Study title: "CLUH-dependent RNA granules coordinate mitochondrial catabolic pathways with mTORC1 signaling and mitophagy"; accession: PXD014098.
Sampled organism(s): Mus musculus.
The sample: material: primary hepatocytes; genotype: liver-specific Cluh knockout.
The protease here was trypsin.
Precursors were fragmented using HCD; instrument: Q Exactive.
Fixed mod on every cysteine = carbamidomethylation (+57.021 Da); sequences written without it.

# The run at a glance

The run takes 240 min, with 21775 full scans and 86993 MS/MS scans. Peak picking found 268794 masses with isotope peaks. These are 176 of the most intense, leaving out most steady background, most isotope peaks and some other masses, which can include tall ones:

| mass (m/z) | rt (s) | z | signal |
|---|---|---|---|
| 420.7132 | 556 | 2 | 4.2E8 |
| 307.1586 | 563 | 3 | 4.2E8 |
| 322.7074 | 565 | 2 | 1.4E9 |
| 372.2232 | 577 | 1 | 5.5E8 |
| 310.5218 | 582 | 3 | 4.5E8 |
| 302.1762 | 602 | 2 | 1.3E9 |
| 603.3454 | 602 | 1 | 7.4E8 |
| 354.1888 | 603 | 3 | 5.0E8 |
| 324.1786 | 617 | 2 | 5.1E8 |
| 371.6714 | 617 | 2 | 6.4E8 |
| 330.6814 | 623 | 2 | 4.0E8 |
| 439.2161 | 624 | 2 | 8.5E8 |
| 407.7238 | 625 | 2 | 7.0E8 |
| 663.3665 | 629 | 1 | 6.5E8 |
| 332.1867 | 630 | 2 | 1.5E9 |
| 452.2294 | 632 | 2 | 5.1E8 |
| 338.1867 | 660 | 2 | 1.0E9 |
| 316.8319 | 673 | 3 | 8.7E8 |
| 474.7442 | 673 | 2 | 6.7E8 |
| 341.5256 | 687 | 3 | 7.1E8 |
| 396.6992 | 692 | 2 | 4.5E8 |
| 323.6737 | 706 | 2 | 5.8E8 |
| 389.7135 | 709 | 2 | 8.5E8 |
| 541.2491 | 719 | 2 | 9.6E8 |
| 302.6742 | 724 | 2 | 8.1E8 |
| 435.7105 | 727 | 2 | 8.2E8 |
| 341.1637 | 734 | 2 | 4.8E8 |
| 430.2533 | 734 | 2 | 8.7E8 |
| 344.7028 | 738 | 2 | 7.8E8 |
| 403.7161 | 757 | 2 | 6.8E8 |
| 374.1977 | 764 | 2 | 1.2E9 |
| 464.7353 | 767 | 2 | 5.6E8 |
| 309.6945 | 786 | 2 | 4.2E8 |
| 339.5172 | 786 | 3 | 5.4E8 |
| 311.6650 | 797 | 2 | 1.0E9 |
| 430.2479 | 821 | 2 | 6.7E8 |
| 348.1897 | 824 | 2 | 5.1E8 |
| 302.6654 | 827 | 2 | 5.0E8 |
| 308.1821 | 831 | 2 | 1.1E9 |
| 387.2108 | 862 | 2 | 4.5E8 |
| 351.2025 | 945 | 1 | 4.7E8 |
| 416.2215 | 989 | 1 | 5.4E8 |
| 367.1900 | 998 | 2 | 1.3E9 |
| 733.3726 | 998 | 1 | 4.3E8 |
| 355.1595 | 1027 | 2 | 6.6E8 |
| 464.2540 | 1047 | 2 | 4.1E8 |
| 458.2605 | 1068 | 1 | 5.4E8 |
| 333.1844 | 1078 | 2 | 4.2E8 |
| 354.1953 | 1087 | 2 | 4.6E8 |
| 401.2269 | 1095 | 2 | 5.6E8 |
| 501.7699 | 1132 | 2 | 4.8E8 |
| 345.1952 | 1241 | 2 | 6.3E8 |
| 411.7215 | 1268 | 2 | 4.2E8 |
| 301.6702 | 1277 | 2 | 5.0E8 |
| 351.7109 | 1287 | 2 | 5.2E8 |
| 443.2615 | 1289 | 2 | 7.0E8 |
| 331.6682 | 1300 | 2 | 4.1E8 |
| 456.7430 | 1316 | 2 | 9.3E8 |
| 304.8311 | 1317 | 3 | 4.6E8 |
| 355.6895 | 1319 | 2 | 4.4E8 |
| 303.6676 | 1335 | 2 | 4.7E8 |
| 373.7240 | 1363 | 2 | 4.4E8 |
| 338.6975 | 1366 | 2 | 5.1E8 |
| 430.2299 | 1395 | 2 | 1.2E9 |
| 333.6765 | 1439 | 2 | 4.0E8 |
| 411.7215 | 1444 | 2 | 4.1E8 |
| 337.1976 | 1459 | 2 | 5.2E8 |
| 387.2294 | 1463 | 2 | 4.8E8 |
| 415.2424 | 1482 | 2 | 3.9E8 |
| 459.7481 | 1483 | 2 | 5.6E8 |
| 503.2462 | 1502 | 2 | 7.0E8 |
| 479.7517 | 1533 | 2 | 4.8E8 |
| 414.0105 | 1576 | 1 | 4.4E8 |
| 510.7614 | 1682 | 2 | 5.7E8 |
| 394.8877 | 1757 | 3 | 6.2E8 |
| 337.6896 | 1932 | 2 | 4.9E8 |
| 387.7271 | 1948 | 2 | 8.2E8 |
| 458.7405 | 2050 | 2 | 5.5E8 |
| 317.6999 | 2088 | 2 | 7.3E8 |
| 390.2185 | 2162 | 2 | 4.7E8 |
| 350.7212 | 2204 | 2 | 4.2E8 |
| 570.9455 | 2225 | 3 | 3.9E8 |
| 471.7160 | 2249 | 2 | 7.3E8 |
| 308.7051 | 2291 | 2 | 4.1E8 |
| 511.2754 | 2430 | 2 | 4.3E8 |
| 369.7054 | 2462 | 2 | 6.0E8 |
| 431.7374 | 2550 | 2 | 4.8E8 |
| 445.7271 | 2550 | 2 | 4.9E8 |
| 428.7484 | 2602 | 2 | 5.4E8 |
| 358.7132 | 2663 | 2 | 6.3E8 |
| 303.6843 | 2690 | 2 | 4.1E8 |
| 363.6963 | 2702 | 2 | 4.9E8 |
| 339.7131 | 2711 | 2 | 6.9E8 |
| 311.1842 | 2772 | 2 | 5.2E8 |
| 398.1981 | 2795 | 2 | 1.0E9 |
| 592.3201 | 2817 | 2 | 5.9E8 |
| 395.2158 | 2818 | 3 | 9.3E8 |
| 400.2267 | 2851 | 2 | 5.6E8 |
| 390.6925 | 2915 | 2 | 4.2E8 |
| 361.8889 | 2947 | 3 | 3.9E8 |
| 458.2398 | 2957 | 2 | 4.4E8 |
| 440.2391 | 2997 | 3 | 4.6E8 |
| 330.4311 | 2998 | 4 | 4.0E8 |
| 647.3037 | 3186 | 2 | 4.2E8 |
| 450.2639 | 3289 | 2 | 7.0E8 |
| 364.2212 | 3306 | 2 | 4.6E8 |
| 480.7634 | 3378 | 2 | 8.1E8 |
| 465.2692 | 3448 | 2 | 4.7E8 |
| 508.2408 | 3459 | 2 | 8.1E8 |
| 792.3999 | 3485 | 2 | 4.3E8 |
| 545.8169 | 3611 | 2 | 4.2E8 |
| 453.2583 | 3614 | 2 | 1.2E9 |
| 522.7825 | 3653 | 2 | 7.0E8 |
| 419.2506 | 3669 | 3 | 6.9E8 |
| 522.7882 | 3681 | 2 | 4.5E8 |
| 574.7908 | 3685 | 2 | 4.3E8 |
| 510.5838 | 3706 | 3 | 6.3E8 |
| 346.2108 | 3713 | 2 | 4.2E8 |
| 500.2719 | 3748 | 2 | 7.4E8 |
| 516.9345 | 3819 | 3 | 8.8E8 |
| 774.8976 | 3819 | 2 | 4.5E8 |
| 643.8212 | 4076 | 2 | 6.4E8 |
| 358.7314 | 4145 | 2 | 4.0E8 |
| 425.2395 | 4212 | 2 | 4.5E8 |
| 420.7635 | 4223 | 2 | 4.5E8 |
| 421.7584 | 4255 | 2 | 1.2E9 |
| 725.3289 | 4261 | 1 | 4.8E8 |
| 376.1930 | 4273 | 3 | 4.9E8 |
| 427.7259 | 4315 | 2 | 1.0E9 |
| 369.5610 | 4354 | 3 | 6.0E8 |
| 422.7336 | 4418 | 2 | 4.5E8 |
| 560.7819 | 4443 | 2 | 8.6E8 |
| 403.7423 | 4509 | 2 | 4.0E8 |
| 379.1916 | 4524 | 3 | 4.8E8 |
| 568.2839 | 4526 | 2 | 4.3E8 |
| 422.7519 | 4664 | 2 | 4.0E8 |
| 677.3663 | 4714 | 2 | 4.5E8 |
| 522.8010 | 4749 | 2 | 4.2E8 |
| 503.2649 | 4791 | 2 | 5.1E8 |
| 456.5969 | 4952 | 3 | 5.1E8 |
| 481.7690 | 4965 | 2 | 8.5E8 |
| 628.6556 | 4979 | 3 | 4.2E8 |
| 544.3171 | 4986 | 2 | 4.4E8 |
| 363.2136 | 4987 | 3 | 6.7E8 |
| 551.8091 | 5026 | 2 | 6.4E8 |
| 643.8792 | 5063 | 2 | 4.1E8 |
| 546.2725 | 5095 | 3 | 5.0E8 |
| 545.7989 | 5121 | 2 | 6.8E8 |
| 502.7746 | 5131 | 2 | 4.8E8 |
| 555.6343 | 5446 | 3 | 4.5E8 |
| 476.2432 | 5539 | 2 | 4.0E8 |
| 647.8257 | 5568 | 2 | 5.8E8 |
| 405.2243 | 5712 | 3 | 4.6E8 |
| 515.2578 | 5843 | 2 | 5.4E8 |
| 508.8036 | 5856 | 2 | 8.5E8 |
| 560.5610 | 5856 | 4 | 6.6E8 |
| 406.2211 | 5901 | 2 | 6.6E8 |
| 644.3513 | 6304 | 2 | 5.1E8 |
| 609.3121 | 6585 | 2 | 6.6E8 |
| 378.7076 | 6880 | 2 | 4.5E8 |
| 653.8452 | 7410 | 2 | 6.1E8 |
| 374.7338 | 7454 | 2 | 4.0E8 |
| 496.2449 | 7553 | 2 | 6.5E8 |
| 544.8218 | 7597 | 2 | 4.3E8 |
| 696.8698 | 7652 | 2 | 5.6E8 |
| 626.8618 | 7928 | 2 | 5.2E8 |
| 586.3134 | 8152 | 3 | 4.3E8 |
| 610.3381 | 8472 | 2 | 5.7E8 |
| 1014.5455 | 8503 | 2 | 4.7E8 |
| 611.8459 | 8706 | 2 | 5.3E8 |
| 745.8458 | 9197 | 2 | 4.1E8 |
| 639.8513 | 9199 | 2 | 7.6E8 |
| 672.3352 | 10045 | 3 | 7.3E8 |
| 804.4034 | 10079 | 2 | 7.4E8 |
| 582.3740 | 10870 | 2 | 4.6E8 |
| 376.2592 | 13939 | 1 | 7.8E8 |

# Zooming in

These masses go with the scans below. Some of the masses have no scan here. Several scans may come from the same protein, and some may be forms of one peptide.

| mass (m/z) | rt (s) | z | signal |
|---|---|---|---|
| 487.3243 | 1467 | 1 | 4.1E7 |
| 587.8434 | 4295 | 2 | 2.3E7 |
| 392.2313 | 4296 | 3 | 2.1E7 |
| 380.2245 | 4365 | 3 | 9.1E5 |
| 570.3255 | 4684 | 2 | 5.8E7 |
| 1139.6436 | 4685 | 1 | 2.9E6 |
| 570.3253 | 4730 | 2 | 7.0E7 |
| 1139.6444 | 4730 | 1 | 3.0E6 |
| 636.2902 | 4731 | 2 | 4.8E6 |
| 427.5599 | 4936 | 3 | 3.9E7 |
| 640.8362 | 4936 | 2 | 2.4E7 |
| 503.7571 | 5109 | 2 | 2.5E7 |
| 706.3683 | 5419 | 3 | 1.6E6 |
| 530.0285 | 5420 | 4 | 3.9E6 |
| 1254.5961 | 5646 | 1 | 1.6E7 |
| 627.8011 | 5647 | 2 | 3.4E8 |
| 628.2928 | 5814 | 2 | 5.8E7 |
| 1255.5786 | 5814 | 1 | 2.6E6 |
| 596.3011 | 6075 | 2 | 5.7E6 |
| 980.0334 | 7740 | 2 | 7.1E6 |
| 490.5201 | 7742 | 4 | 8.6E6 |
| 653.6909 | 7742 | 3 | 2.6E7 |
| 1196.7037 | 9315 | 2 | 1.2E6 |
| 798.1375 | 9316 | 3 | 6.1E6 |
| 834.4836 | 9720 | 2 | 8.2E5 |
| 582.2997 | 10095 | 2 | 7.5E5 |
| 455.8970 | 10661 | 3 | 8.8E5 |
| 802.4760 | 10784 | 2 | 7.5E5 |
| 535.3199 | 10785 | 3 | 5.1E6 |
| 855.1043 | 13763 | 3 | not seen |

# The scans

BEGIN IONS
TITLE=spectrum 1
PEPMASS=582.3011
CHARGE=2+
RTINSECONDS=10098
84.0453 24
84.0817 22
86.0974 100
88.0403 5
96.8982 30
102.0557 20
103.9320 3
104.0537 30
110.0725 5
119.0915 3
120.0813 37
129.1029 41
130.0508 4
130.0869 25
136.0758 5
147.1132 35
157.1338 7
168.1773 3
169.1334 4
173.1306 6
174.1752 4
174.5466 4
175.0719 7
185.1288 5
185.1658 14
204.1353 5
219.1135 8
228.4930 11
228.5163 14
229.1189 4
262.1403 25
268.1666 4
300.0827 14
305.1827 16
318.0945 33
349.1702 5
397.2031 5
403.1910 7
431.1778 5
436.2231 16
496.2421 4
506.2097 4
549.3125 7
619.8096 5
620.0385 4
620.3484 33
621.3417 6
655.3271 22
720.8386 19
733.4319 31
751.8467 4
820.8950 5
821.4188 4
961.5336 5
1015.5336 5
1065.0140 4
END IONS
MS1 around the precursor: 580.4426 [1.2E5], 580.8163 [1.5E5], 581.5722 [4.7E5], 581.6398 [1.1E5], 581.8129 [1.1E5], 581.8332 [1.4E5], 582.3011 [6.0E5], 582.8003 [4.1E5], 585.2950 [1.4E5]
Call: DSDLLALMTGK
Probability correct: 99%
Protein: Sterol carrier protein 2 (Scp2, P32020)
Peak annotations:
84.0817,immonium K-NH3
86.0974,immonium L/I
88.0403,a1
104.0537,immonium M
129.1029,y1-H2O
130.0869,y1-NH3
147.1132,y1
157.1338,LA-CO internal
175.0719,a2
185.1288,LA internal
204.1353,y2
229.1189,DL internal
300.0827,b3-H2O
305.1827,y3
318.0945,b3
431.1778,b4
436.2231,y4
549.3125,y5
620.3484,y6
733.4319,y7
961.5336,y9

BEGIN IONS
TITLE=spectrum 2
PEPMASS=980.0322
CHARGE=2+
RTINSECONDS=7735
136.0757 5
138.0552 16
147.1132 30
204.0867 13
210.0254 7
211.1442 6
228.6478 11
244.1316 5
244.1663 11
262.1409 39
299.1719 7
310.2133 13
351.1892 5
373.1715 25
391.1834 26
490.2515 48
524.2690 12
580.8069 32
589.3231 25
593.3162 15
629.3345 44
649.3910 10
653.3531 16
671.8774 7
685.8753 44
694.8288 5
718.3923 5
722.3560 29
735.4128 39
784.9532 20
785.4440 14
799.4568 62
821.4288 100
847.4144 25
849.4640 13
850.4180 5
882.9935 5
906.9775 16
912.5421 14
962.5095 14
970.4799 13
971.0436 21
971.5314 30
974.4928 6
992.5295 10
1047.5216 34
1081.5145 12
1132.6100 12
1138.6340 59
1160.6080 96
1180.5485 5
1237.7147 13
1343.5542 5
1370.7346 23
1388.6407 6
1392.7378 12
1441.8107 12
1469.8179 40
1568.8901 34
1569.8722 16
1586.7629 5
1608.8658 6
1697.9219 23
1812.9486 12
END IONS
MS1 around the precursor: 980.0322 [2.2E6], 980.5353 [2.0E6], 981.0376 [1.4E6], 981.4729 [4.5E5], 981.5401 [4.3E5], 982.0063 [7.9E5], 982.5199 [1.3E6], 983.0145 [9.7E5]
Call: GHRIEEVPELPLVVEDK
Probability correct: 99%
Protein: Large ribosomal subunit protein uL4 (Rpl4, Q9D8E6)
Peak annotations:
147.1132,y1
211.1442,LP internal
244.1316,y2-H2O
262.1409,y2
310.2133,PLV internal
351.1892,b3
373.1715,y3-H2O
391.1834,y3
490.2515,y4
524.2690,b9++
580.8069,b10++
589.3231,y5
593.3162,b5
629.3345,b11++
649.3910,PELPLV internal
653.3531,PLVVED internal
685.8753,b12++
722.3560,b6
735.4128,b13++
784.9532,b14++
799.4568,y7
821.4288,b7
849.4640,b15++
882.9935,y15++
906.9775,b16++
912.5421,y8
971.5314,precursor-NH3++
1047.5216,b9
1132.6100,a10
1138.6340,y10
1160.6080,b10
1237.7147,y11
1370.7346,b12
1441.8107,a13
1469.8179,b13
1568.8901,b14
1608.8658,y14
1697.9219,b15
1812.9486,b16

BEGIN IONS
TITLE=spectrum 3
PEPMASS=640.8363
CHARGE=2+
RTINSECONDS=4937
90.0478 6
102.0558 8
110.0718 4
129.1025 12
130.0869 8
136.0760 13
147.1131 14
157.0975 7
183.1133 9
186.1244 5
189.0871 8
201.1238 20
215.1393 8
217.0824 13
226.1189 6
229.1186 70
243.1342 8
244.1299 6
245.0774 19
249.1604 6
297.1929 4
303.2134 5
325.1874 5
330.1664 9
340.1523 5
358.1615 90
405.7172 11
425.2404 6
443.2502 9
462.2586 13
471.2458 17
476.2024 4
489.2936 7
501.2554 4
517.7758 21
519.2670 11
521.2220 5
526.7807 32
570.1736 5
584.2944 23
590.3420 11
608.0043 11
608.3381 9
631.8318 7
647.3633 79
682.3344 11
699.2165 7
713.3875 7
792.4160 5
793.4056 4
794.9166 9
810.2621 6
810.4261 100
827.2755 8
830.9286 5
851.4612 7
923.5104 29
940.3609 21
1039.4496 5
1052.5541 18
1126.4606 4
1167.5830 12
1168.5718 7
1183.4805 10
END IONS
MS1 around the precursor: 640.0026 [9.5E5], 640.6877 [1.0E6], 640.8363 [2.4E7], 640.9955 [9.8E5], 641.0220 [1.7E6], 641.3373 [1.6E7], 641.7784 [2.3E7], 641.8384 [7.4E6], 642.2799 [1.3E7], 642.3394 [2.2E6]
Call: LDELYGTWRK
Probability correct: 99%
Protein: Large ribosomal subunit protein uL4 (Rpl4, Q9D8E6)
Peak annotations:
102.0558,immonium E
129.1025,y1-H2O
130.0869,y1-NH3
136.0760,immonium Y
147.1131,y1
201.1238,a2
215.1393,EL-CO internal
217.0824,DE-CO internal
229.1186,b2
243.1342,EL internal
245.0774,DE internal
303.2134,y2
330.1664,a3
340.1523,b3-H2O
358.1615,b3
405.7172,y6++
443.2502,a4
462.2586,y7++
471.2458,b4
489.2936,y3
501.2554,GTWR internal
517.7758,y8-H2O++
521.2220,DELY internal
526.7807,y8++
584.2944,y9++
590.3420,y4
631.8318,precursor-H2O++
647.3633,y5
792.4160,y6-H2O
793.4056,y6-NH3
810.4261,y6
923.5104,y7
1052.5541,y8
1167.5830,y9

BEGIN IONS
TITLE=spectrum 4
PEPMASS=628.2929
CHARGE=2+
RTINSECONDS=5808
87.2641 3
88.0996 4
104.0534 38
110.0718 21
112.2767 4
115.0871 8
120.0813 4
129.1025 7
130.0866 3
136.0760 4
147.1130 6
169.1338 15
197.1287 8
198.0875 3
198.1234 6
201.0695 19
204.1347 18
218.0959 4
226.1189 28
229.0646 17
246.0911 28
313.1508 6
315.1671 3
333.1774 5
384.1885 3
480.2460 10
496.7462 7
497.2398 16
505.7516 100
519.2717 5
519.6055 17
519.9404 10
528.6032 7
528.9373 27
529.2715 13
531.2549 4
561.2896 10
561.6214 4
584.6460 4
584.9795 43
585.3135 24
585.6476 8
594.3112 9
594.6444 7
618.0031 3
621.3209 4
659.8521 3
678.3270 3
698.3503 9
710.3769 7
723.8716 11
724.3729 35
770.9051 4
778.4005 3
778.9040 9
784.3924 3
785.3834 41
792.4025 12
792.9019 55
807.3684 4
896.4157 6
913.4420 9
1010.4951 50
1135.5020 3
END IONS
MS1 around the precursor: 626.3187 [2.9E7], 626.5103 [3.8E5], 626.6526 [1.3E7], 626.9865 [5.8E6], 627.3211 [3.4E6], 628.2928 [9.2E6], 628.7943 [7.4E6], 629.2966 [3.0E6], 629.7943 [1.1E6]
Call: MNPQSAFFQ(deam)GK
Probability correct: 99%
Protein: Sterol carrier protein 2 (Scp2, P32020)
Peak annotations:
104.0534,immonium M
120.0813,immonium F
129.1025,y1-H2O
130.0866,y1-NH3
147.1130,y1
198.1234,PQ-CO internal
204.1347,y2
218.0959,a2
226.1189,PQ internal
229.0646,b2-NH3
246.0911,b2
313.1508,PQS internal
315.1671,y3-H2O
333.1774,y3
384.1885,y7-H2O++
480.2460,y4
496.7462,y9-H2O++
497.2398,y9-NH3++
505.7516,y9++
531.2549,PQSAF internal
678.3270,PQSAFF internal
698.3503,y6
785.3834,y7
896.4157,y8-NH3
913.4420,y8
1010.4951,y9

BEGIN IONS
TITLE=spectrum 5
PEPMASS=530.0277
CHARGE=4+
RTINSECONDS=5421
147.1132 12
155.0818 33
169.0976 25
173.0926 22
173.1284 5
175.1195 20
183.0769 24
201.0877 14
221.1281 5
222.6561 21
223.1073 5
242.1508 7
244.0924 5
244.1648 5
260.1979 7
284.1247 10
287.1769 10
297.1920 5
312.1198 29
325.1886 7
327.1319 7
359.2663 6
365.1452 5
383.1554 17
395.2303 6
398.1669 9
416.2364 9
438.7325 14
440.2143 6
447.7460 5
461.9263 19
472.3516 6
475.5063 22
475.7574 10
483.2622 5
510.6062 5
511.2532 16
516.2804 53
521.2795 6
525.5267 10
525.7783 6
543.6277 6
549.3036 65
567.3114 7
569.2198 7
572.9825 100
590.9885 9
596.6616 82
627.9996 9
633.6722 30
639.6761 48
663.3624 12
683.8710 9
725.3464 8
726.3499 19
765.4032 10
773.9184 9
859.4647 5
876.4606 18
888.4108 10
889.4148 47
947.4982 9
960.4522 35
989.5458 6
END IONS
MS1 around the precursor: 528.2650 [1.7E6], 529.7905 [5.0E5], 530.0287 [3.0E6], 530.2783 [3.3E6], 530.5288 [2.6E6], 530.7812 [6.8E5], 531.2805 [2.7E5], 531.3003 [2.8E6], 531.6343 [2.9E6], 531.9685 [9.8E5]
Call: EAEAAVYHRQLFEELRR
Probability correct: 99%
Protein: Pyruvate kinase PKLR (Pklr, P53657)
Peak annotations:
173.0926,a2
175.1195,y1
183.0769,b2-H2O
201.0877,b2
222.6561,y3++
242.1508,QL internal
287.1769,y4++
312.1198,b3-H2O
383.1554,b4-H2O
416.2364,y9+++
447.7460,y14++++
461.9263,y10+++
516.2804,y11+++
525.5267,precursor-H2O++++
525.7783,precursor-H2O++++ iso1
549.3036,y12+++
572.9825,y13+++
596.6616,y14+++
639.6761,y15+++
683.8710,y10-NH3++
765.4032,y11-NH3++
773.9184,y11++

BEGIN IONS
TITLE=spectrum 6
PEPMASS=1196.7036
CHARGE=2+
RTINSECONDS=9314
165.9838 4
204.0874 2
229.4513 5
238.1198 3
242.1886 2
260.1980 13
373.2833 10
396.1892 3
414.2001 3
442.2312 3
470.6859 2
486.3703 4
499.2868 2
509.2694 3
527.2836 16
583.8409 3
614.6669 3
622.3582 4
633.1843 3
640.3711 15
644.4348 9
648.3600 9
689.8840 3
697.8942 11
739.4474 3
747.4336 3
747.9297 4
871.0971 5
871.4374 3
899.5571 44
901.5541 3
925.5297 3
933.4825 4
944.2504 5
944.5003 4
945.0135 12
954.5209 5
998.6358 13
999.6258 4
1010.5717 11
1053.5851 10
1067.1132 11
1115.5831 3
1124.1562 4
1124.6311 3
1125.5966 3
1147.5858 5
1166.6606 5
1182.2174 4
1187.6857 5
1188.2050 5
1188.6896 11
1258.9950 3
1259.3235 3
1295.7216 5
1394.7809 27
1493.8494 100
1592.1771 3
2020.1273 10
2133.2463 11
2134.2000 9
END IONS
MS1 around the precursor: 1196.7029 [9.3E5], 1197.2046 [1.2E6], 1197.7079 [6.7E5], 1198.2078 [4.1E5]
Call: LTIQNRQAQIEVVPSASALIIK
Probability correct: 90%
Protein: Large ribosomal subunit protein uL11 (Rpl12, P35979)
Peak annotations:
242.1886,y2-H2O
260.1980,y2
373.2833,y3
414.2001,PSASA internal
442.2312,AQIE internal
486.3703,y4
527.2836,PSASAL internal
644.4348,y6
648.3600,b11++
697.8942,b12++
747.4336,b13++
747.9297,b13++ iso1
899.5571,y9
925.5297,b8
945.0135,b18-H2O++
998.6358,y10
1010.5717,b19++
1053.5851,b9
1067.1132,b20++
1166.6606,b10
1187.6857,precursor-H2O++
1188.2050,precursor-NH3++
1295.7216,b11
1394.7809,b12
1493.8494,b13
2020.1273,b19

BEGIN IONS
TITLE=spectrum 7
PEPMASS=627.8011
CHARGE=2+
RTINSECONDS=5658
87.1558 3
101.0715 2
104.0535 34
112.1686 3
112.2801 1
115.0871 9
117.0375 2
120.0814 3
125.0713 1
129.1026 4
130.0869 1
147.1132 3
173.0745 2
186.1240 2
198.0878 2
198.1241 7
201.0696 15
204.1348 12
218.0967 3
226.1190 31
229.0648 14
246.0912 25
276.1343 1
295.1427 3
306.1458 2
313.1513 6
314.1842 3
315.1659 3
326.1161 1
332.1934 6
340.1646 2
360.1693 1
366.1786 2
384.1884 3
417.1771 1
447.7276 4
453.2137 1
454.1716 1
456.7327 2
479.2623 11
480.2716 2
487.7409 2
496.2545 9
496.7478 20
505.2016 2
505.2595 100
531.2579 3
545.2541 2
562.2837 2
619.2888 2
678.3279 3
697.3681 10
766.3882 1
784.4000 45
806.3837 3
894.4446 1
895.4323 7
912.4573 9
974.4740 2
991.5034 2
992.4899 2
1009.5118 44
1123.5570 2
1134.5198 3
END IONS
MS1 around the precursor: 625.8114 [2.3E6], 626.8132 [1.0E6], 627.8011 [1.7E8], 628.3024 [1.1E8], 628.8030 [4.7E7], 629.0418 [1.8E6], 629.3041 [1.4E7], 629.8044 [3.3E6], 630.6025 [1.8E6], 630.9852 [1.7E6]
Compared with scan 4, the neutral mass is about 0.98 Da lighter. Recurring here: that scan's b2, y1 and y2. Moved by the same mass: scan 4's y3 to 332.1934, y4 to 479.2623, y6 to 697.3681, y7 to 784.4000, y8 to 912.4573.
Call: MNPQSAFFQGK
Probability correct: 99%
Protein: Sterol carrier protein 2 (Scp2, P32020)
Peak annotations:
101.0715,immonium Q
104.0535,immonium M
120.0814,immonium F
129.1026,y1-H2O
130.0869,y1-NH3
147.1132,y1
186.1240,y2-H2O
198.1241,PQ-CO internal
204.1348,y2
218.0967,a2
226.1190,PQ internal
229.0648,b2-NH3
246.0912,b2
276.1343,FQ internal
295.1427,FF internal
306.1458,SAF internal
313.1513,PQS internal
314.1842,y3-H2O
315.1659,y3-NH3
326.1161,b3-NH3
332.1934,y3
340.1646,NPQ internal
384.1884,y7-NH3++
447.7276,y8-H2O++
453.2137,SAFF internal
454.1716,b4-NH3
456.7327,y8++
479.2623,y4
496.2545,y9-H2O++
496.7478,y9-NH3++
505.2595,y9++
531.2579,PQSAF internal
562.2837,y10++
619.2888,precursor-NH3++
678.3279,PQSAFF internal
697.3681,y6
766.3882,y7-H2O
784.4000,y7
894.4446,y8-H2O
895.4323,y8-NH3
912.4573,y8
991.5034,y9-H2O
992.4899,y9-NH3
1009.5118,y9
1123.5570,y10

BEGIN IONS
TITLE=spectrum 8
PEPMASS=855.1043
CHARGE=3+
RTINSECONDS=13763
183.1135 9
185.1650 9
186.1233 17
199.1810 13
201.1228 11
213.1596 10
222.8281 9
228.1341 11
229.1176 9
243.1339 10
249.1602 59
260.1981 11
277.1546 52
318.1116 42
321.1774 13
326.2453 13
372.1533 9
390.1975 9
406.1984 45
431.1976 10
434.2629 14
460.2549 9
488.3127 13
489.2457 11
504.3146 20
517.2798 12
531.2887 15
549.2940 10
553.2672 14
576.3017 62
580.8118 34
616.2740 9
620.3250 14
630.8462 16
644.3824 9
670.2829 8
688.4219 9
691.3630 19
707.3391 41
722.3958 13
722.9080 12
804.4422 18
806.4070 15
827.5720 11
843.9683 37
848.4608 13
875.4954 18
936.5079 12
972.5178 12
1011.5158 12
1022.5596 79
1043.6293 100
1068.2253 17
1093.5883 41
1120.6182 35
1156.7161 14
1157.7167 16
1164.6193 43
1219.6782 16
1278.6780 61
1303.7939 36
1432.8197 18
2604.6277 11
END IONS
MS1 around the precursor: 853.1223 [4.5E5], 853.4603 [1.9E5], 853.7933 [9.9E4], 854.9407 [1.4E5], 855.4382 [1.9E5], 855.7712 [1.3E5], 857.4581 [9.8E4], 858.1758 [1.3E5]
Call: not identified

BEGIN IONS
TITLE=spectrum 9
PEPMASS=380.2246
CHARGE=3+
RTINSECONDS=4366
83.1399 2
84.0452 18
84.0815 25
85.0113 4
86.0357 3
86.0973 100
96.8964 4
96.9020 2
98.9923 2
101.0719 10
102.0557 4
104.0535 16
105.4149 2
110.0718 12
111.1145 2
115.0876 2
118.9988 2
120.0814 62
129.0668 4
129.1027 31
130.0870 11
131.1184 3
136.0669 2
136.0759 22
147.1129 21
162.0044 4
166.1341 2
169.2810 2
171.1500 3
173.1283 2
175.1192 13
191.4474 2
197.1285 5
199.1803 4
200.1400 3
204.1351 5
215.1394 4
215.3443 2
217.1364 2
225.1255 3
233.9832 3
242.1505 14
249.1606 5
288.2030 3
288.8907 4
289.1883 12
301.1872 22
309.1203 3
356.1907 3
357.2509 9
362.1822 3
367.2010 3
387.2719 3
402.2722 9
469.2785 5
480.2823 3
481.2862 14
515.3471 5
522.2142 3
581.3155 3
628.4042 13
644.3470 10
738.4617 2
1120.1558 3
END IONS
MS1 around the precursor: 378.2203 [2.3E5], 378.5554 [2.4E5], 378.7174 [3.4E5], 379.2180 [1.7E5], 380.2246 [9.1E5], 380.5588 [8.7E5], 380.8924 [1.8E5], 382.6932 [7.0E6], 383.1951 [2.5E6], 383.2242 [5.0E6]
Call: LQNLQLQPGK
Probability correct: 98%
Protein: Sterol carrier protein 2 (Scp2, P32020)
Peak annotations:
84.0452,immonium Q-NH3
84.0815,immonium K-NH3
86.0973,immonium L/I
101.0719,immonium Q
129.1027,y1-H2O
130.0870,y1-NH3
147.1129,y1
204.1351,y2
225.1255,b2-NH3
242.1505,b2
301.1872,y3
356.1907,b3
469.2785,b4

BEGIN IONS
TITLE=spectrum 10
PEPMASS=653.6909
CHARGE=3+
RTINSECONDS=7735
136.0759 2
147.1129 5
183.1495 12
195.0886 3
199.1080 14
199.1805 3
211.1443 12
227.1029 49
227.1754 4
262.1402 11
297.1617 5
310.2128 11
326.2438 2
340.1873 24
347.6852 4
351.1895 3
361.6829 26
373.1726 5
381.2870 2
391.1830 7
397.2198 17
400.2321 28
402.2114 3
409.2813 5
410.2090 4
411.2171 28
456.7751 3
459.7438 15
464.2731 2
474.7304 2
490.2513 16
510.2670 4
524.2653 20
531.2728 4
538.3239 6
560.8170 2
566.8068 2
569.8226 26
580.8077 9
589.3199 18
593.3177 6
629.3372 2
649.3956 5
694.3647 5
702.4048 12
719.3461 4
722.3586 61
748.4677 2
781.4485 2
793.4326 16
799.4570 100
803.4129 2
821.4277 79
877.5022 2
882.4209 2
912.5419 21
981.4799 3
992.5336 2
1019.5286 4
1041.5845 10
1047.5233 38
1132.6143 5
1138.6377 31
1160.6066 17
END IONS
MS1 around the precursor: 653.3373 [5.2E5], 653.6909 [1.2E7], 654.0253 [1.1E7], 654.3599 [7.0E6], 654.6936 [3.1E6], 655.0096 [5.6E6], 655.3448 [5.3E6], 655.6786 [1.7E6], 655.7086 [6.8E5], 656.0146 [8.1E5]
The same neutral mass as scan 2, in a different charge state and at about the same time. The peaks in common include scan 2's y1, y2, y3, y4, y5, y7, y8 and y10.
Call: GHRIEEVPELPLVVEDK
Probability correct: 99%
Protein: Large ribosomal subunit protein uL4 (Rpl4, Q9D8E6)
Peak annotations:
147.1129,y1
183.1495,LP-CO internal
195.0886,b2
199.1080,PE-CO internal
211.1443,LP internal
227.1029,PE internal
262.1402,y2
297.1617,b5++
310.2128,PLV internal
340.1873,PEL internal
351.1895,b3
361.6829,b6++
373.1726,y3-H2O
391.1830,y3
400.2321,y7++
402.2114,b7-H2O++
409.2813,PLVV internal
411.2171,b7++
456.7751,y8++
459.7438,b8++
464.2731,b4
490.2513,y4
524.2653,b9++
538.3239,PLVVE internal
560.8170,y10-H2O++
569.8226,y10++
580.8077,b10++
589.3199,y5
593.3177,b5
629.3372,b11++
649.3956,PELPLV internal
694.3647,a6
702.4048,y6
722.3586,b6
781.4485,y7-H2O
793.4326,a7
799.4570,y7
803.4129,b7-H2O
821.4277,b7
912.5419,y8
1019.5286,a9
1041.5845,y9
1047.5233,b9
1132.6143,a10
1138.6377,y10
1160.6066,b10

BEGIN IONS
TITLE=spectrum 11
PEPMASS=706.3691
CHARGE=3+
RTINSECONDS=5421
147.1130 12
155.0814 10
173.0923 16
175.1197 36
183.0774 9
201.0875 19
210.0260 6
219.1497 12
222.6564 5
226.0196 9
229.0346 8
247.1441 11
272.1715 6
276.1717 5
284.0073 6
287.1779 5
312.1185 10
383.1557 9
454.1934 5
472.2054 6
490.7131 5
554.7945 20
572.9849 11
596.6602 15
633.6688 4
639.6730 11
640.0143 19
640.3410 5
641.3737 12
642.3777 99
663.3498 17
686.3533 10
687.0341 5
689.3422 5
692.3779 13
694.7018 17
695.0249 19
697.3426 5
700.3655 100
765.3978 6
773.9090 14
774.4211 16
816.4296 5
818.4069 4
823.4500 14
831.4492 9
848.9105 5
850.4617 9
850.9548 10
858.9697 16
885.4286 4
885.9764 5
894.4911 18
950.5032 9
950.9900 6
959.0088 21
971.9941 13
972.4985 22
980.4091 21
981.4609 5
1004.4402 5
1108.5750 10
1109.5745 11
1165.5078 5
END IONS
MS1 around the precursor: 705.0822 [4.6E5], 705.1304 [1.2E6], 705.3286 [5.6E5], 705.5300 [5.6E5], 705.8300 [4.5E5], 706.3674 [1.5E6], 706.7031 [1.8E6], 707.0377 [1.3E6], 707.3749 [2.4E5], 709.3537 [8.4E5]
The same neutral mass as scan 5, in a different charge state and at about the same time. Recurring here: that scan's b2, y1, y3++, y4++, y14+++ and y15+++.
Call: EAEAAVYHRQLFEELRR
Probability correct: 99%
Protein: Pyruvate kinase PKLR (Pklr, P53657)
Peak annotations:
173.0923,a2
175.1197,y1
183.0774,b2-H2O
201.0875,b2
222.6564,y3++
287.1779,y4++
312.1185,b3-H2O
383.1557,b4-H2O
454.1934,b5-H2O
472.2054,b5
596.6602,y14+++
639.6730,y15+++
700.3655,precursor-H2O+++
765.3978,y11-NH3++
823.4500,y12++
831.4492,y6-H2O
850.4617,y13-NH3++
858.9697,y13++
885.4286,b15-NH3++
885.9764,y14-NH3++
894.4911,y14++
950.5032,y15-NH3++
959.0088,y15++
971.9941,b16++
972.4985,b16++ iso1

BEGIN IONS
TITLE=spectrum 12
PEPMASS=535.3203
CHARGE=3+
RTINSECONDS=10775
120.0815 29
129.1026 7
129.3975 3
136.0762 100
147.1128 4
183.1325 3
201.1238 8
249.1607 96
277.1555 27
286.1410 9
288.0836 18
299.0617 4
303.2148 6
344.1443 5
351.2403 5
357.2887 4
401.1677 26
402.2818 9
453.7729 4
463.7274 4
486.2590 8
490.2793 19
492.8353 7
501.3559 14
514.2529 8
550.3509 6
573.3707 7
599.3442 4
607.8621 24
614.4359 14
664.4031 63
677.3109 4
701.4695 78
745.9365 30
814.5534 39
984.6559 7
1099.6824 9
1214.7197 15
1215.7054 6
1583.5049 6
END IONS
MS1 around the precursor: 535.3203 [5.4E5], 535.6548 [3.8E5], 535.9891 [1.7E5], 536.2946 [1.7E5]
Call: IYIDDGLISLVVRK
Probability correct: 99%
Protein: Pyruvate kinase PKLR (Pklr, P53657)
Peak annotations:
129.1026,y1-H2O
136.0762,immonium Y
147.1128,y1
201.1238,IS internal
249.1607,a2
277.1555,b2
286.1410,DGL internal
288.0836,DDG internal
303.2148,y2
344.1443,IDD internal
351.2403,y6++
401.1677,IDDG internal
402.2818,y3
492.8353,y9++
501.3559,y4
550.3509,y10++
599.3442,y11-NH3++
607.8621,y11++
614.4359,y5
664.4031,y12++
677.3109,b6
701.4695,y6
745.9365,y13++
814.5534,y7
984.6559,y9
1099.6824,y10
1214.7197,y11

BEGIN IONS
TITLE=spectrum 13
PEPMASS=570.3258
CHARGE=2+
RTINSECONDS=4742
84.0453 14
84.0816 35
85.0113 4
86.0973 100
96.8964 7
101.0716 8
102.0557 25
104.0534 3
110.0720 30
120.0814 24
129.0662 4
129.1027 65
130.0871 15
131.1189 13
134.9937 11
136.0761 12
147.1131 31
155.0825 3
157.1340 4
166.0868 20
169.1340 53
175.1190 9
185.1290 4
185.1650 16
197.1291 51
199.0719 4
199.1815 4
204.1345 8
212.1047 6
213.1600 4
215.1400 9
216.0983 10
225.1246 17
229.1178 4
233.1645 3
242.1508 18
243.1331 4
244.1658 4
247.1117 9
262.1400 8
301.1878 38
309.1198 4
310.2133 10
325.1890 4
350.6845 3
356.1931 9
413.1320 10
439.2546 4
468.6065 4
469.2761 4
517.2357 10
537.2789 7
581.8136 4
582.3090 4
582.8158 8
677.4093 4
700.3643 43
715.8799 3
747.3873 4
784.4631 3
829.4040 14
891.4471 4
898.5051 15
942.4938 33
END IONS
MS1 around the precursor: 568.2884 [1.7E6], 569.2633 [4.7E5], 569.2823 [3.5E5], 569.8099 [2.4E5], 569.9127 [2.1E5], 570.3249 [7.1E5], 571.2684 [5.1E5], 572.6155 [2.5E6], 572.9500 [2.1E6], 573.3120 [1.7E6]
Compared with scan 9, this peptide measures about 0.99 Da heavier. The peaks in common include that scan's b2, b3, b4, y1, y2 and y3.
Call: LQNLQ(deam)LQPGK
Probability correct: 60%
Next best: LQNLQLQ(deam)PGK (confidence 40%)
These differ only in where the modification sits.
Protein: Sterol carrier protein 2 (Scp2, P32020)
Peak annotations under the best match:
84.0453,immonium Q-NH3
84.0816,immonium K-NH3
86.0973,immonium L/I
101.0716,immonium Q
129.1027,y1-H2O
130.0871,y1-NH3
147.1131,y1
204.1345,y2
225.1246,b2-NH3
242.1508,b2
301.1878,y3
356.1931,b3
469.2761,b4
784.4631,y7
898.5051,y8

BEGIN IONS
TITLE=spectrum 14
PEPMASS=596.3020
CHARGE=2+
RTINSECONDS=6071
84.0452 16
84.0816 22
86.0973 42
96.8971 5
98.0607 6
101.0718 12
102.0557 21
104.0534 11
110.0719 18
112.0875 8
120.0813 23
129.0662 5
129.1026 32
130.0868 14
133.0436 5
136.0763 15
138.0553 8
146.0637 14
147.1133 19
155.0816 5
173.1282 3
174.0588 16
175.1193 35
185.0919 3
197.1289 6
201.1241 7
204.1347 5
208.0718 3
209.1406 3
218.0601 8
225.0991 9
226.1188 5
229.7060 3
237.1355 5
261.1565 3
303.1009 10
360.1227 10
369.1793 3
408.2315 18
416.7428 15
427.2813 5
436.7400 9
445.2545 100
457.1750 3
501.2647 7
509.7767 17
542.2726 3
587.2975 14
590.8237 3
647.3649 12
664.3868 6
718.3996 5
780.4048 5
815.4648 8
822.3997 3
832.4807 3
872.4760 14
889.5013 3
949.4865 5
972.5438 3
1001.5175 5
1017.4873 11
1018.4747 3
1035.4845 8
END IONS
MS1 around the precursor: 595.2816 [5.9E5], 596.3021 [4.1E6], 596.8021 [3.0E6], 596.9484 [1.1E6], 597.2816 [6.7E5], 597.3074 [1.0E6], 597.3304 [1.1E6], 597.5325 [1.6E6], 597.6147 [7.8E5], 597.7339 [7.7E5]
Call: (ac)-MEGPAGYLRR
Probability correct: 99%
Protein: a variant or close relative of Pyruvate kinase PKLR (Pklr, P53657)
Peak annotations:
84.0452,immonium E-H2O
86.0973,immonium L/I
101.0718,AG-CO internal
102.0557,immonium E
104.0534,immonium M
112.0875,immonium R-NH3
129.0662,AG internal
136.0763,immonium Y
146.0637,a1
155.0816,GP internal
174.0588,b1
175.1193,y1
226.1188,GPA internal
303.1009,b2
360.1227,b3
408.2315,y7-NH3++
416.7428,y7++
427.2813,y3-NH3
436.7400,y8-NH3++
445.2545,y8++
457.1750,b4
501.2647,y9-NH3++
509.7767,y9++
587.2975,precursor-H2O++
647.3649,y5-NH3
664.3868,y5
718.3996,y6-NH3
832.4807,y7
872.4760,y8-NH3
889.5013,y8
1001.5175,y9-NH3
1017.4873,b9

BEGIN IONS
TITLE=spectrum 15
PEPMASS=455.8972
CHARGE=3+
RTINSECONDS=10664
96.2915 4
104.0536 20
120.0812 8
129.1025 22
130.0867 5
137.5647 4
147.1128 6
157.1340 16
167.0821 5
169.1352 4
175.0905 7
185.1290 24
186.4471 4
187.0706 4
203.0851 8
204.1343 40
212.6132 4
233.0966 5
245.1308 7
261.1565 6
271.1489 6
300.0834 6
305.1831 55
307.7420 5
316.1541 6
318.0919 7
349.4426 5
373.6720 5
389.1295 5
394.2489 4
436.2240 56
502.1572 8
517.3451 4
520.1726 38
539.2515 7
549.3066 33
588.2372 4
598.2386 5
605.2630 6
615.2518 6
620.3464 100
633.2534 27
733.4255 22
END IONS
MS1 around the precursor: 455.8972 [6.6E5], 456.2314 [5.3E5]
Against scan 1, the neutral mass is about 202.08 Da heavier. Shared peaks include that scan's y1, y2, y3, y4, y5, y6 and y7. Shifted by that mass: scan 1's b3 to 520.1726 (b5 here), b4 to 633.2534 (b6 here).
Call: MADSDLLALMTGK
Probability correct: 99%
Protein: Sterol carrier protein 2 (Scp2, P32020)
Peak annotations:
104.0536,immonium M
129.1025,y1-H2O
130.0867,y1-NH3
147.1128,y1
157.1340,LA-CO internal
175.0905,a2
185.1290,LA internal
187.0706,AD internal
203.0851,b2
204.1343,y2
233.0966,MT internal
245.1308,LM internal
300.0834,DSD-H2O internal
305.1831,y3
318.0919,DSD internal
389.1295,ADSD internal
436.2240,y4
502.1572,b5-H2O
520.1726,b5
549.3066,y5
605.2630,a6
615.2518,b6-H2O
620.3464,y6
633.2534,b6
733.4255,y7

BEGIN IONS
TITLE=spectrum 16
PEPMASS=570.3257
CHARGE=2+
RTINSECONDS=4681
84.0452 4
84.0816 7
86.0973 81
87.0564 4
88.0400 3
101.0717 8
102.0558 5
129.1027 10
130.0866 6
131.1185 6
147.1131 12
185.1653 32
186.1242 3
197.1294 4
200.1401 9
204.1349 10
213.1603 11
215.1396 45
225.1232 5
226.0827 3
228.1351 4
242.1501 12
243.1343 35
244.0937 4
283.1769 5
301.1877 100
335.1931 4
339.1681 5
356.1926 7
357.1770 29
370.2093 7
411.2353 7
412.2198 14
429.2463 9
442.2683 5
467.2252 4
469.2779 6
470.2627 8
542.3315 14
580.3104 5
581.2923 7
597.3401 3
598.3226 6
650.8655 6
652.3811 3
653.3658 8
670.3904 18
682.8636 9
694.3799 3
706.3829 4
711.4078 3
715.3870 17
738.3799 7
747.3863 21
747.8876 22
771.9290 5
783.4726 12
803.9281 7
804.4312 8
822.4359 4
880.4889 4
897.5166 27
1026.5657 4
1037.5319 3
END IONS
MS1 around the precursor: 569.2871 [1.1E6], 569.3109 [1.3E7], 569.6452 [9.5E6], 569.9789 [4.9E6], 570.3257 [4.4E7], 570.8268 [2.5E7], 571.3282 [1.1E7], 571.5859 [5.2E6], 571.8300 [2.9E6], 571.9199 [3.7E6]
Compared with scan 9, this peptide measures about 0.98 Da heavier. Recurring here: that scan's y1, y2 and y3. Shifted by that mass: scan 9's b2 to 243.1343, b3 to 357.1770, b4 to 470.2627.
Call: LQ(deam)NLQLQPGK
Probability correct: 99%
Protein: Sterol carrier protein 2 (Scp2, P32020)
Peak annotations:
84.0452,immonium Q-NH3
84.0816,immonium K-NH3
86.0973,immonium L/I
87.0564,immonium N
101.0717,immonium Q
129.1027,y1-H2O
130.0866,y1-NH3
147.1131,y1
186.1242,y2-H2O
200.1401,NL-CO internal
204.1349,y2
215.1396,a2
225.1232,b2-H2O
228.1351,NL internal
242.1501,LQ internal
243.1343,b2
244.0937,Q(deam)N internal
283.1769,y3-H2O
301.1877,y3
339.1681,b3-H2O
356.1926,NLQ internal
357.1770,b3
370.2093,QLQ internal
411.2353,y4-H2O
412.2198,y4-NH3
429.2463,y4
442.2683,a4
469.2779,NLQL internal
470.2627,b4
542.3315,y5
580.3104,b5-H2O
581.2923,b5-NH3
598.3226,b5
653.3658,y6-NH3
670.3904,y6
694.3799,b6-NH3
711.4078,b6
783.4726,y7
822.4359,b7-NH3
880.4889,y8-NH3
897.5166,y8
1026.5657,y9

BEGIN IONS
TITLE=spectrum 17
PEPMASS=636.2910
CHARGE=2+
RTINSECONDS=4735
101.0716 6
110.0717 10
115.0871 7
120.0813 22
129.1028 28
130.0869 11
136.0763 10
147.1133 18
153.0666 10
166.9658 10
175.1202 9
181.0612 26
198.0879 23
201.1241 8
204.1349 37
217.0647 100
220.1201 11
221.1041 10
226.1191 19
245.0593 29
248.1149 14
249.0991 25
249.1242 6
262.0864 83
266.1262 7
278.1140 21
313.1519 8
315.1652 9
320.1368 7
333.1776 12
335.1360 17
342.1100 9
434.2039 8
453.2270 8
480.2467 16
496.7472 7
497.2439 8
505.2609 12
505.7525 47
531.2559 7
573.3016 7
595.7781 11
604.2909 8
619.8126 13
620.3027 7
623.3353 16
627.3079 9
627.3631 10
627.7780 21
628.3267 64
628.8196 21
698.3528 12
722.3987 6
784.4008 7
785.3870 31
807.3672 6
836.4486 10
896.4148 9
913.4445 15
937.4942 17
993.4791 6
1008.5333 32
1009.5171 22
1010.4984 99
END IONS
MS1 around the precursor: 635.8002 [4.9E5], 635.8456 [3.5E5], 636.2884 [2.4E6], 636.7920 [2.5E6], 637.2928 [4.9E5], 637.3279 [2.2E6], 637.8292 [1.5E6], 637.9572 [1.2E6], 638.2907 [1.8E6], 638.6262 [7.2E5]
Relative to scan 4, the neutral mass is about 16.00 Da heavier. Shared peaks include scan 4's y2, y3, y4, y6, y7, y8, y9 and y9++. Shifted by that mass: scan 4's b2 to 262.0864.
Call: M(ox)NPQSAFFQ(deam)GK
Probability correct: 99%
Protein: Sterol carrier protein 2 (Scp2, P32020)
Peak annotations:
101.0716,immonium Q
120.0813,immonium F
129.1028,y1-H2O
130.0869,y1-NH3
147.1133,y1
198.0879,b2-CH4SO
204.1349,y2
226.1191,PQ internal
245.0593,b2-NH3
262.0864,b2
313.1519,PQS internal
315.1652,y3-H2O
333.1776,y3
342.1100,b3-NH3
434.2039,QSAF internal
480.2467,y4
496.7472,y9-H2O++
497.2439,y9-NH3++
505.7525,y9++
531.2559,PQSAF internal
604.2909,precursor-CH4SO++
627.7780,precursor-NH3++
698.3528,y6
785.3870,y7
896.4148,y8-NH3
913.4445,y8
993.4791,y9-NH3
1010.4984,y9

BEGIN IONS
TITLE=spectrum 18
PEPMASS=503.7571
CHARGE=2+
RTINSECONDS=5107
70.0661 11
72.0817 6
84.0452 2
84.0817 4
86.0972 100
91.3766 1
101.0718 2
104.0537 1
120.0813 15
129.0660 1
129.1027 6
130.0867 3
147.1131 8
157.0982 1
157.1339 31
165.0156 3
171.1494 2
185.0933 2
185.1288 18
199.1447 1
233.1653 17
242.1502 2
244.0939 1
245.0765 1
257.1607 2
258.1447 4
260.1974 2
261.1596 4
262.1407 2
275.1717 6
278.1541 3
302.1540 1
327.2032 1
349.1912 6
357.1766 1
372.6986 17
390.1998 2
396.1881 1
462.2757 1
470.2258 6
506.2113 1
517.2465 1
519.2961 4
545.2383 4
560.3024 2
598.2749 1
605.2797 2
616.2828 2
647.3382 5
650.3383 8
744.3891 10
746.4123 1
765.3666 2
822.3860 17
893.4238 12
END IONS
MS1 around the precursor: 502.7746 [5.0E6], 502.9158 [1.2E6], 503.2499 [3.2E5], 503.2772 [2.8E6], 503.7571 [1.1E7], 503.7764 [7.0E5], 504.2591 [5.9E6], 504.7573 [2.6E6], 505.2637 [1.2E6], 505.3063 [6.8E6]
Call: IAGN(deam)MGLAMK
Probability correct: 99%
Protein: Sterol carrier protein 2 (Scp2, P32020)
Peak annotations:
84.0817,immonium K-NH3
86.0972,immonium L/I
101.0718,AG-CO internal
104.0537,immonium M
129.0660,AG internal
129.1027,y1-H2O
130.0867,y1-NH3
147.1131,y1
157.1339,a2
185.1288,b2
242.1502,b3
244.0939,AGN(deam) internal
278.1541,y2
302.1540,MGL internal
349.1912,y3
357.1766,b4
462.2757,y4
517.2465,a6
519.2961,y5
545.2383,b6
650.3383,y6
765.3666,y7
822.3860,y8
893.4238,y9

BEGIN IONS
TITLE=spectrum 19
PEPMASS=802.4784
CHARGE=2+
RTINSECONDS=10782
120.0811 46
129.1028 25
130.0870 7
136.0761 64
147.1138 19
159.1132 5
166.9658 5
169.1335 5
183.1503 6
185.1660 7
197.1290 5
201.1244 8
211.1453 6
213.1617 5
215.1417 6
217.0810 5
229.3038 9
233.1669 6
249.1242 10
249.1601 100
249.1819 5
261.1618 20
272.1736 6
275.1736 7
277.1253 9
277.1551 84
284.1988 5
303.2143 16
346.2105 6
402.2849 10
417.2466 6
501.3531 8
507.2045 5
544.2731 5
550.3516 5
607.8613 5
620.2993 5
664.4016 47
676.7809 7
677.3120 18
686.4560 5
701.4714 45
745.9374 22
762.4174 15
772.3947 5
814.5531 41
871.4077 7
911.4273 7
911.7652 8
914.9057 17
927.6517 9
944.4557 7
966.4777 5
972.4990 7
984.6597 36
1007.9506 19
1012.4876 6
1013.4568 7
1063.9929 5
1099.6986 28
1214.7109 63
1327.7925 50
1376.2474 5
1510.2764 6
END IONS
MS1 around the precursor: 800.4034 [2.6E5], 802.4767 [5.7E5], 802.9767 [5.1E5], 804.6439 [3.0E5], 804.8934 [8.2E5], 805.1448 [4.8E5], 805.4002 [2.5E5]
Same neutral mass as scan 12, in a different charge state and at about the same time. Recurring here: scan 12's y7, y9, y10, y10++, y11, y11++, y12++ and y13++.
Call: IYIDDGLISLVVRK
Probability correct: 99%
Protein: Pyruvate kinase PKLR (Pklr, P53657)
Peak annotations:
129.1028,y1-H2O
130.0870,y1-NH3
136.0761,immonium Y
147.1138,y1
185.1660,LV-CO internal
201.1244,IS internal
213.1617,LV internal
249.1601,a2
277.1551,b2
284.1988,GLI internal
303.2143,y2
402.2849,y3
501.3531,y4
550.3516,y10++
607.8613,y11++
620.2993,b5
664.4016,y12++
677.3120,b6
701.4714,y6
745.9374,y13++
772.3947,b7-H2O
814.5531,y7
927.6517,y8
972.4990,b9-H2O
984.6597,y9
1099.6986,y10
1214.7109,y11
1327.7925,y12

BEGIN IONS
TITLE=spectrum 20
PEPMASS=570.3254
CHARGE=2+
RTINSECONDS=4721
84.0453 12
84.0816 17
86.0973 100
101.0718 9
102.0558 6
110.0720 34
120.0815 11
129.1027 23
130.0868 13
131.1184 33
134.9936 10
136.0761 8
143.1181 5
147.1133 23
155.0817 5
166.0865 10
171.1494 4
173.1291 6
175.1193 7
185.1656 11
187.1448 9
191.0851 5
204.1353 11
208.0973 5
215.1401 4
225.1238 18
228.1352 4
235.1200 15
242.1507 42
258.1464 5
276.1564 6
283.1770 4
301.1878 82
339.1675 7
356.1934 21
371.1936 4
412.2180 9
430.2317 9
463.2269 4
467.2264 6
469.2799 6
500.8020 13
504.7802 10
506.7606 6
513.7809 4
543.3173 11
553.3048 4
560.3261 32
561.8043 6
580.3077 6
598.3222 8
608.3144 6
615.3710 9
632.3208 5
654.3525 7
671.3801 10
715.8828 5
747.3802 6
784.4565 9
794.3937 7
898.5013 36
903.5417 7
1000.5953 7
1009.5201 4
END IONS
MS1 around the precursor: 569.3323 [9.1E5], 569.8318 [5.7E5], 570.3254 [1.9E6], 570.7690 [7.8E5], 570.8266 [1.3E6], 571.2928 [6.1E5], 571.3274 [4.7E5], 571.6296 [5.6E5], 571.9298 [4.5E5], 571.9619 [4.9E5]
Same precursor as scan 16. A modification may sit on another residue here, which would move the fragments between the two sites. Recurring here: that scan's y1, y2 and y3.
Call: LQNLQLQ(deam)PGK
Probability correct: 99%
Protein: Sterol carrier protein 2 (Scp2, P32020)
Peak annotations:
84.0453,immonium Q-NH3
84.0816,immonium K-NH3
86.0973,immonium L/I
101.0718,immonium Q
129.1027,y1-H2O
130.0868,y1-NH3
147.1133,y1
155.0817,PG internal
204.1353,y2
225.1238,b2-NH3
228.1352,NL internal
242.1507,b2
283.1770,y3-H2O
301.1878,y3
339.1675,b3-NH3
356.1934,b3
371.1936,QLQ(deam) internal
412.2180,y4-H2O
430.2317,y4
469.2799,b4
513.7809,y9++
543.3173,y5
580.3077,b5-NH3
654.3525,y6-NH3
671.3801,y6
784.4565,y7
898.5013,y8

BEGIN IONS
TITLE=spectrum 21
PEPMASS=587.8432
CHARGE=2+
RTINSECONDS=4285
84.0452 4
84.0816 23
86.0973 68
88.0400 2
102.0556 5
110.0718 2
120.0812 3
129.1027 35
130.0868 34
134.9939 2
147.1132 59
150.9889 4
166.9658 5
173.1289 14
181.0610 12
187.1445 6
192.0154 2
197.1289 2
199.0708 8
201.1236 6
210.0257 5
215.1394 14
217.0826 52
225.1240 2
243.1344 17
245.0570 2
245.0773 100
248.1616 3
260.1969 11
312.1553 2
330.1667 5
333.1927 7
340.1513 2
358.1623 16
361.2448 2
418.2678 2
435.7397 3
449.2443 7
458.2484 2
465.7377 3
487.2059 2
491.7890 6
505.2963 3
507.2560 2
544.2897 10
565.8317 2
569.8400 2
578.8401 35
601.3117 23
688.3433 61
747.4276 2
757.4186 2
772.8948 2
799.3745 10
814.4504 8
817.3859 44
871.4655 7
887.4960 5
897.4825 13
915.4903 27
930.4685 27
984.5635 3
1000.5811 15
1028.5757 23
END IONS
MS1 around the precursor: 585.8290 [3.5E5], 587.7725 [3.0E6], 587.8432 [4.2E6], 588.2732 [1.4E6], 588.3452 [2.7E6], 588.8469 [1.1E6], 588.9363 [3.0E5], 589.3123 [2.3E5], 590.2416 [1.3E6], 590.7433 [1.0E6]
Call: SLARELSGTIK
Probability correct: 99%
Protein: Large ribosomal subunit protein uL11 (Rpl12, P35979)
Peak annotations:
84.0452,immonium E-H2O
84.0816,immonium K-NH3
86.0973,immonium L/I
102.0556,immonium E
129.1027,y1-H2O
130.0868,y1-NH3
147.1132,y1
173.1289,a2
201.1236,b2
260.1969,y2
312.1553,ELS-H2O internal
330.1667,ELS internal
361.2448,y3
418.2678,y4
449.2443,b9-H2O++
458.2484,b9++
505.2963,y5
578.8401,precursor-H2O++
747.4276,y7
757.4186,b7
814.4504,b8
887.4960,a9
897.4825,b9-H2O
915.4903,b9
1000.5811,a10
1028.5757,b10
Looks chimeric with: DELESGPNWK, 2+, precursor 587.77. Ions: b2 245.0773, y2 333.1927, b3 358.1623, b4 487.2059, y4 544.2897, y5 601.3117, y6 688.3433, y7 817.3859, y8 930.4685

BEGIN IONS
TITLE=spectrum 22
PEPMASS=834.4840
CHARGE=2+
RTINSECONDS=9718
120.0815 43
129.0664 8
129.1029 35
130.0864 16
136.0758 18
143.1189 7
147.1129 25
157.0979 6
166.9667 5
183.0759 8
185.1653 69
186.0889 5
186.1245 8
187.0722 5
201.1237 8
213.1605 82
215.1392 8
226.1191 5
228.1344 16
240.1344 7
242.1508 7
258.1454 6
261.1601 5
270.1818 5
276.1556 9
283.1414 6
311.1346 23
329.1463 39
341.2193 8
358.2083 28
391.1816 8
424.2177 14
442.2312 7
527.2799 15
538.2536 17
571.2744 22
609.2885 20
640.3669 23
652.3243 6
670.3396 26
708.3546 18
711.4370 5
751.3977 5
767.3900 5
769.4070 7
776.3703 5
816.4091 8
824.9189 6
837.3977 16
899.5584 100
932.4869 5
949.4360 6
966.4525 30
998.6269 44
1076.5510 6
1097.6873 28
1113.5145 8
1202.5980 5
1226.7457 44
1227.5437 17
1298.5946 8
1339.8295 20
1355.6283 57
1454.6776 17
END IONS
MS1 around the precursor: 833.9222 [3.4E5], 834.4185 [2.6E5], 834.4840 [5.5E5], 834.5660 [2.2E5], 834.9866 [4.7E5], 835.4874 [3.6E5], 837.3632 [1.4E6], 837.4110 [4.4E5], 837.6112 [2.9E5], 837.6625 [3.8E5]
Relative to scan 6, the neutral mass is about 724.44 Da lighter. The peaks in common include scan 6's y9 and y10. Shifted by that mass: that scan's b9 to 329.1463 (b3 here), b10 to 442.2312 (b4 here), b11 to 571.2744 (b5 here), b12 to 670.3396 (b6 here), b13 to 769.4070 (b7 here).
Call: Q(deam)AQIEVVPSASALIIK
Probability correct: 85%
Next best: QAQ(deam)IEVVPSASALIIK (confidence 5%)
These differ only in where the modification sits.
Protein: Large ribosomal subunit protein uL11 (Rpl12, P35979)
Peak annotations under the best match:
129.1029,y1-H2O
130.0864,y1-NH3
147.1129,y1
183.0759,b2-H2O
311.1346,b3-H2O
329.1463,b3
424.2177,b4-H2O
442.2312,b4
527.2799,PSASAL internal
571.2744,b5
652.3243,b6-H2O
670.3396,b6
751.3977,b7-H2O
769.4070,b7
899.5584,y9
998.6269,y10
1097.6873,y11
1226.7457,y12
1339.8295,y13

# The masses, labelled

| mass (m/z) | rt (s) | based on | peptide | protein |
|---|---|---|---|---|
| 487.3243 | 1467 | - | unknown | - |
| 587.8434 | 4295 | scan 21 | SLARELSGTIK | Rpl12 |
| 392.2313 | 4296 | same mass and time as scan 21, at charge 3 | SLARELSGTIK | Rpl12 |
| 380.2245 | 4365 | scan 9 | LQNLQLQPGK | Scp2 |
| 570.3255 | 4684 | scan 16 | LQ(deam)NLQLQPGK | Scp2 |
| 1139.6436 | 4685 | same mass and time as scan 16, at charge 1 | LQ(deam)NLQLQPGK | Scp2 |
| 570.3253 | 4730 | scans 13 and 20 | LQNLQLQ(deam)PGK | Scp2 |
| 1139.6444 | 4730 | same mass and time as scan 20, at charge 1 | LQNLQLQ(deam)PGK | Scp2 |
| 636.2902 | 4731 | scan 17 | M(ox)NPQSAFFQ(deam)GK | Scp2 |
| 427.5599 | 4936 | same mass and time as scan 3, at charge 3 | LDELYGTWRK | Rpl4 |
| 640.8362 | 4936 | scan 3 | LDELYGTWRK | Rpl4 |
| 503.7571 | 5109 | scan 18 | IAGN(deam)MGLAMK | Scp2 |
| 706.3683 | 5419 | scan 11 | EAEAAVYHRQLFEELRR | Pklr |
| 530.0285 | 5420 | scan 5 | EAEAAVYHRQLFEELRR | Pklr |
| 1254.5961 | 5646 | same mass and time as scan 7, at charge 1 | MNPQSAFFQGK | Scp2 |
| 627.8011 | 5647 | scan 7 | MNPQSAFFQGK | Scp2 |
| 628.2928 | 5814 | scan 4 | MNPQSAFFQ(deam)GK | Scp2 |
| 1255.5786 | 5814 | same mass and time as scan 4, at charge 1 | MNPQSAFFQ(deam)GK | Scp2 |
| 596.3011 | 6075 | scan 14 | (ac)-MEGPAGYLRR | a variant or close relative of Pklr |
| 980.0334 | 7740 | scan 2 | GHRIEEVPELPLVVEDK | Rpl4 |
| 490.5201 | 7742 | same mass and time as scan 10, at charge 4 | GHRIEEVPELPLVVEDK | Rpl4 |
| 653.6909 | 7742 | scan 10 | GHRIEEVPELPLVVEDK | Rpl4 |
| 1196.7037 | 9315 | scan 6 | LTIQNRQAQIEVVPSASALIIK | Rpl12 |
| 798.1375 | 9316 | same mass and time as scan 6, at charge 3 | LTIQNRQAQIEVVPSASALIIK | Rpl12 |
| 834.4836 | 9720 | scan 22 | Q(deam)AQIEVVPSASALIIK (site uncertain) | Rpl12 |
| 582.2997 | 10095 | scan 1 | DSDLLALMTGK | Scp2 |
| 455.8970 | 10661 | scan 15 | MADSDLLALMTGK | Scp2 |
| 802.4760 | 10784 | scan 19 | IYIDDGLISLVVRK | Pklr |
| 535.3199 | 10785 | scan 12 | IYIDDGLISLVVRK | Pklr |
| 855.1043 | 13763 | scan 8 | unknown | - |

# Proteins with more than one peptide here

- Scans 1, 4, 7, 9, 13, 15, 16, 17, 18 and 20: 5 peptides of Sterol carrier protein 2 (Scp2, P32020). These scans cover residues 499-522 and 525-544 of its 547 residues.
- Scans 2, 3 and 10: 2 peptides of Large ribosomal subunit protein uL4 (Rpl4, Q9D8E6). These scans cover residues 141-157 and 260-269 of its 419 residues.
- Scans 5, 11, 12, 14 and 19: 3 peptides of Pyruvate kinase PKLR (Pklr, P53657) or of its close relatives.
- Scans 6, 21 and 22: 3 peptides of Large ribosomal subunit protein uL11 (Rpl12, P35979). These scans cover residues 62-83 and 120-130 of its 165 residues.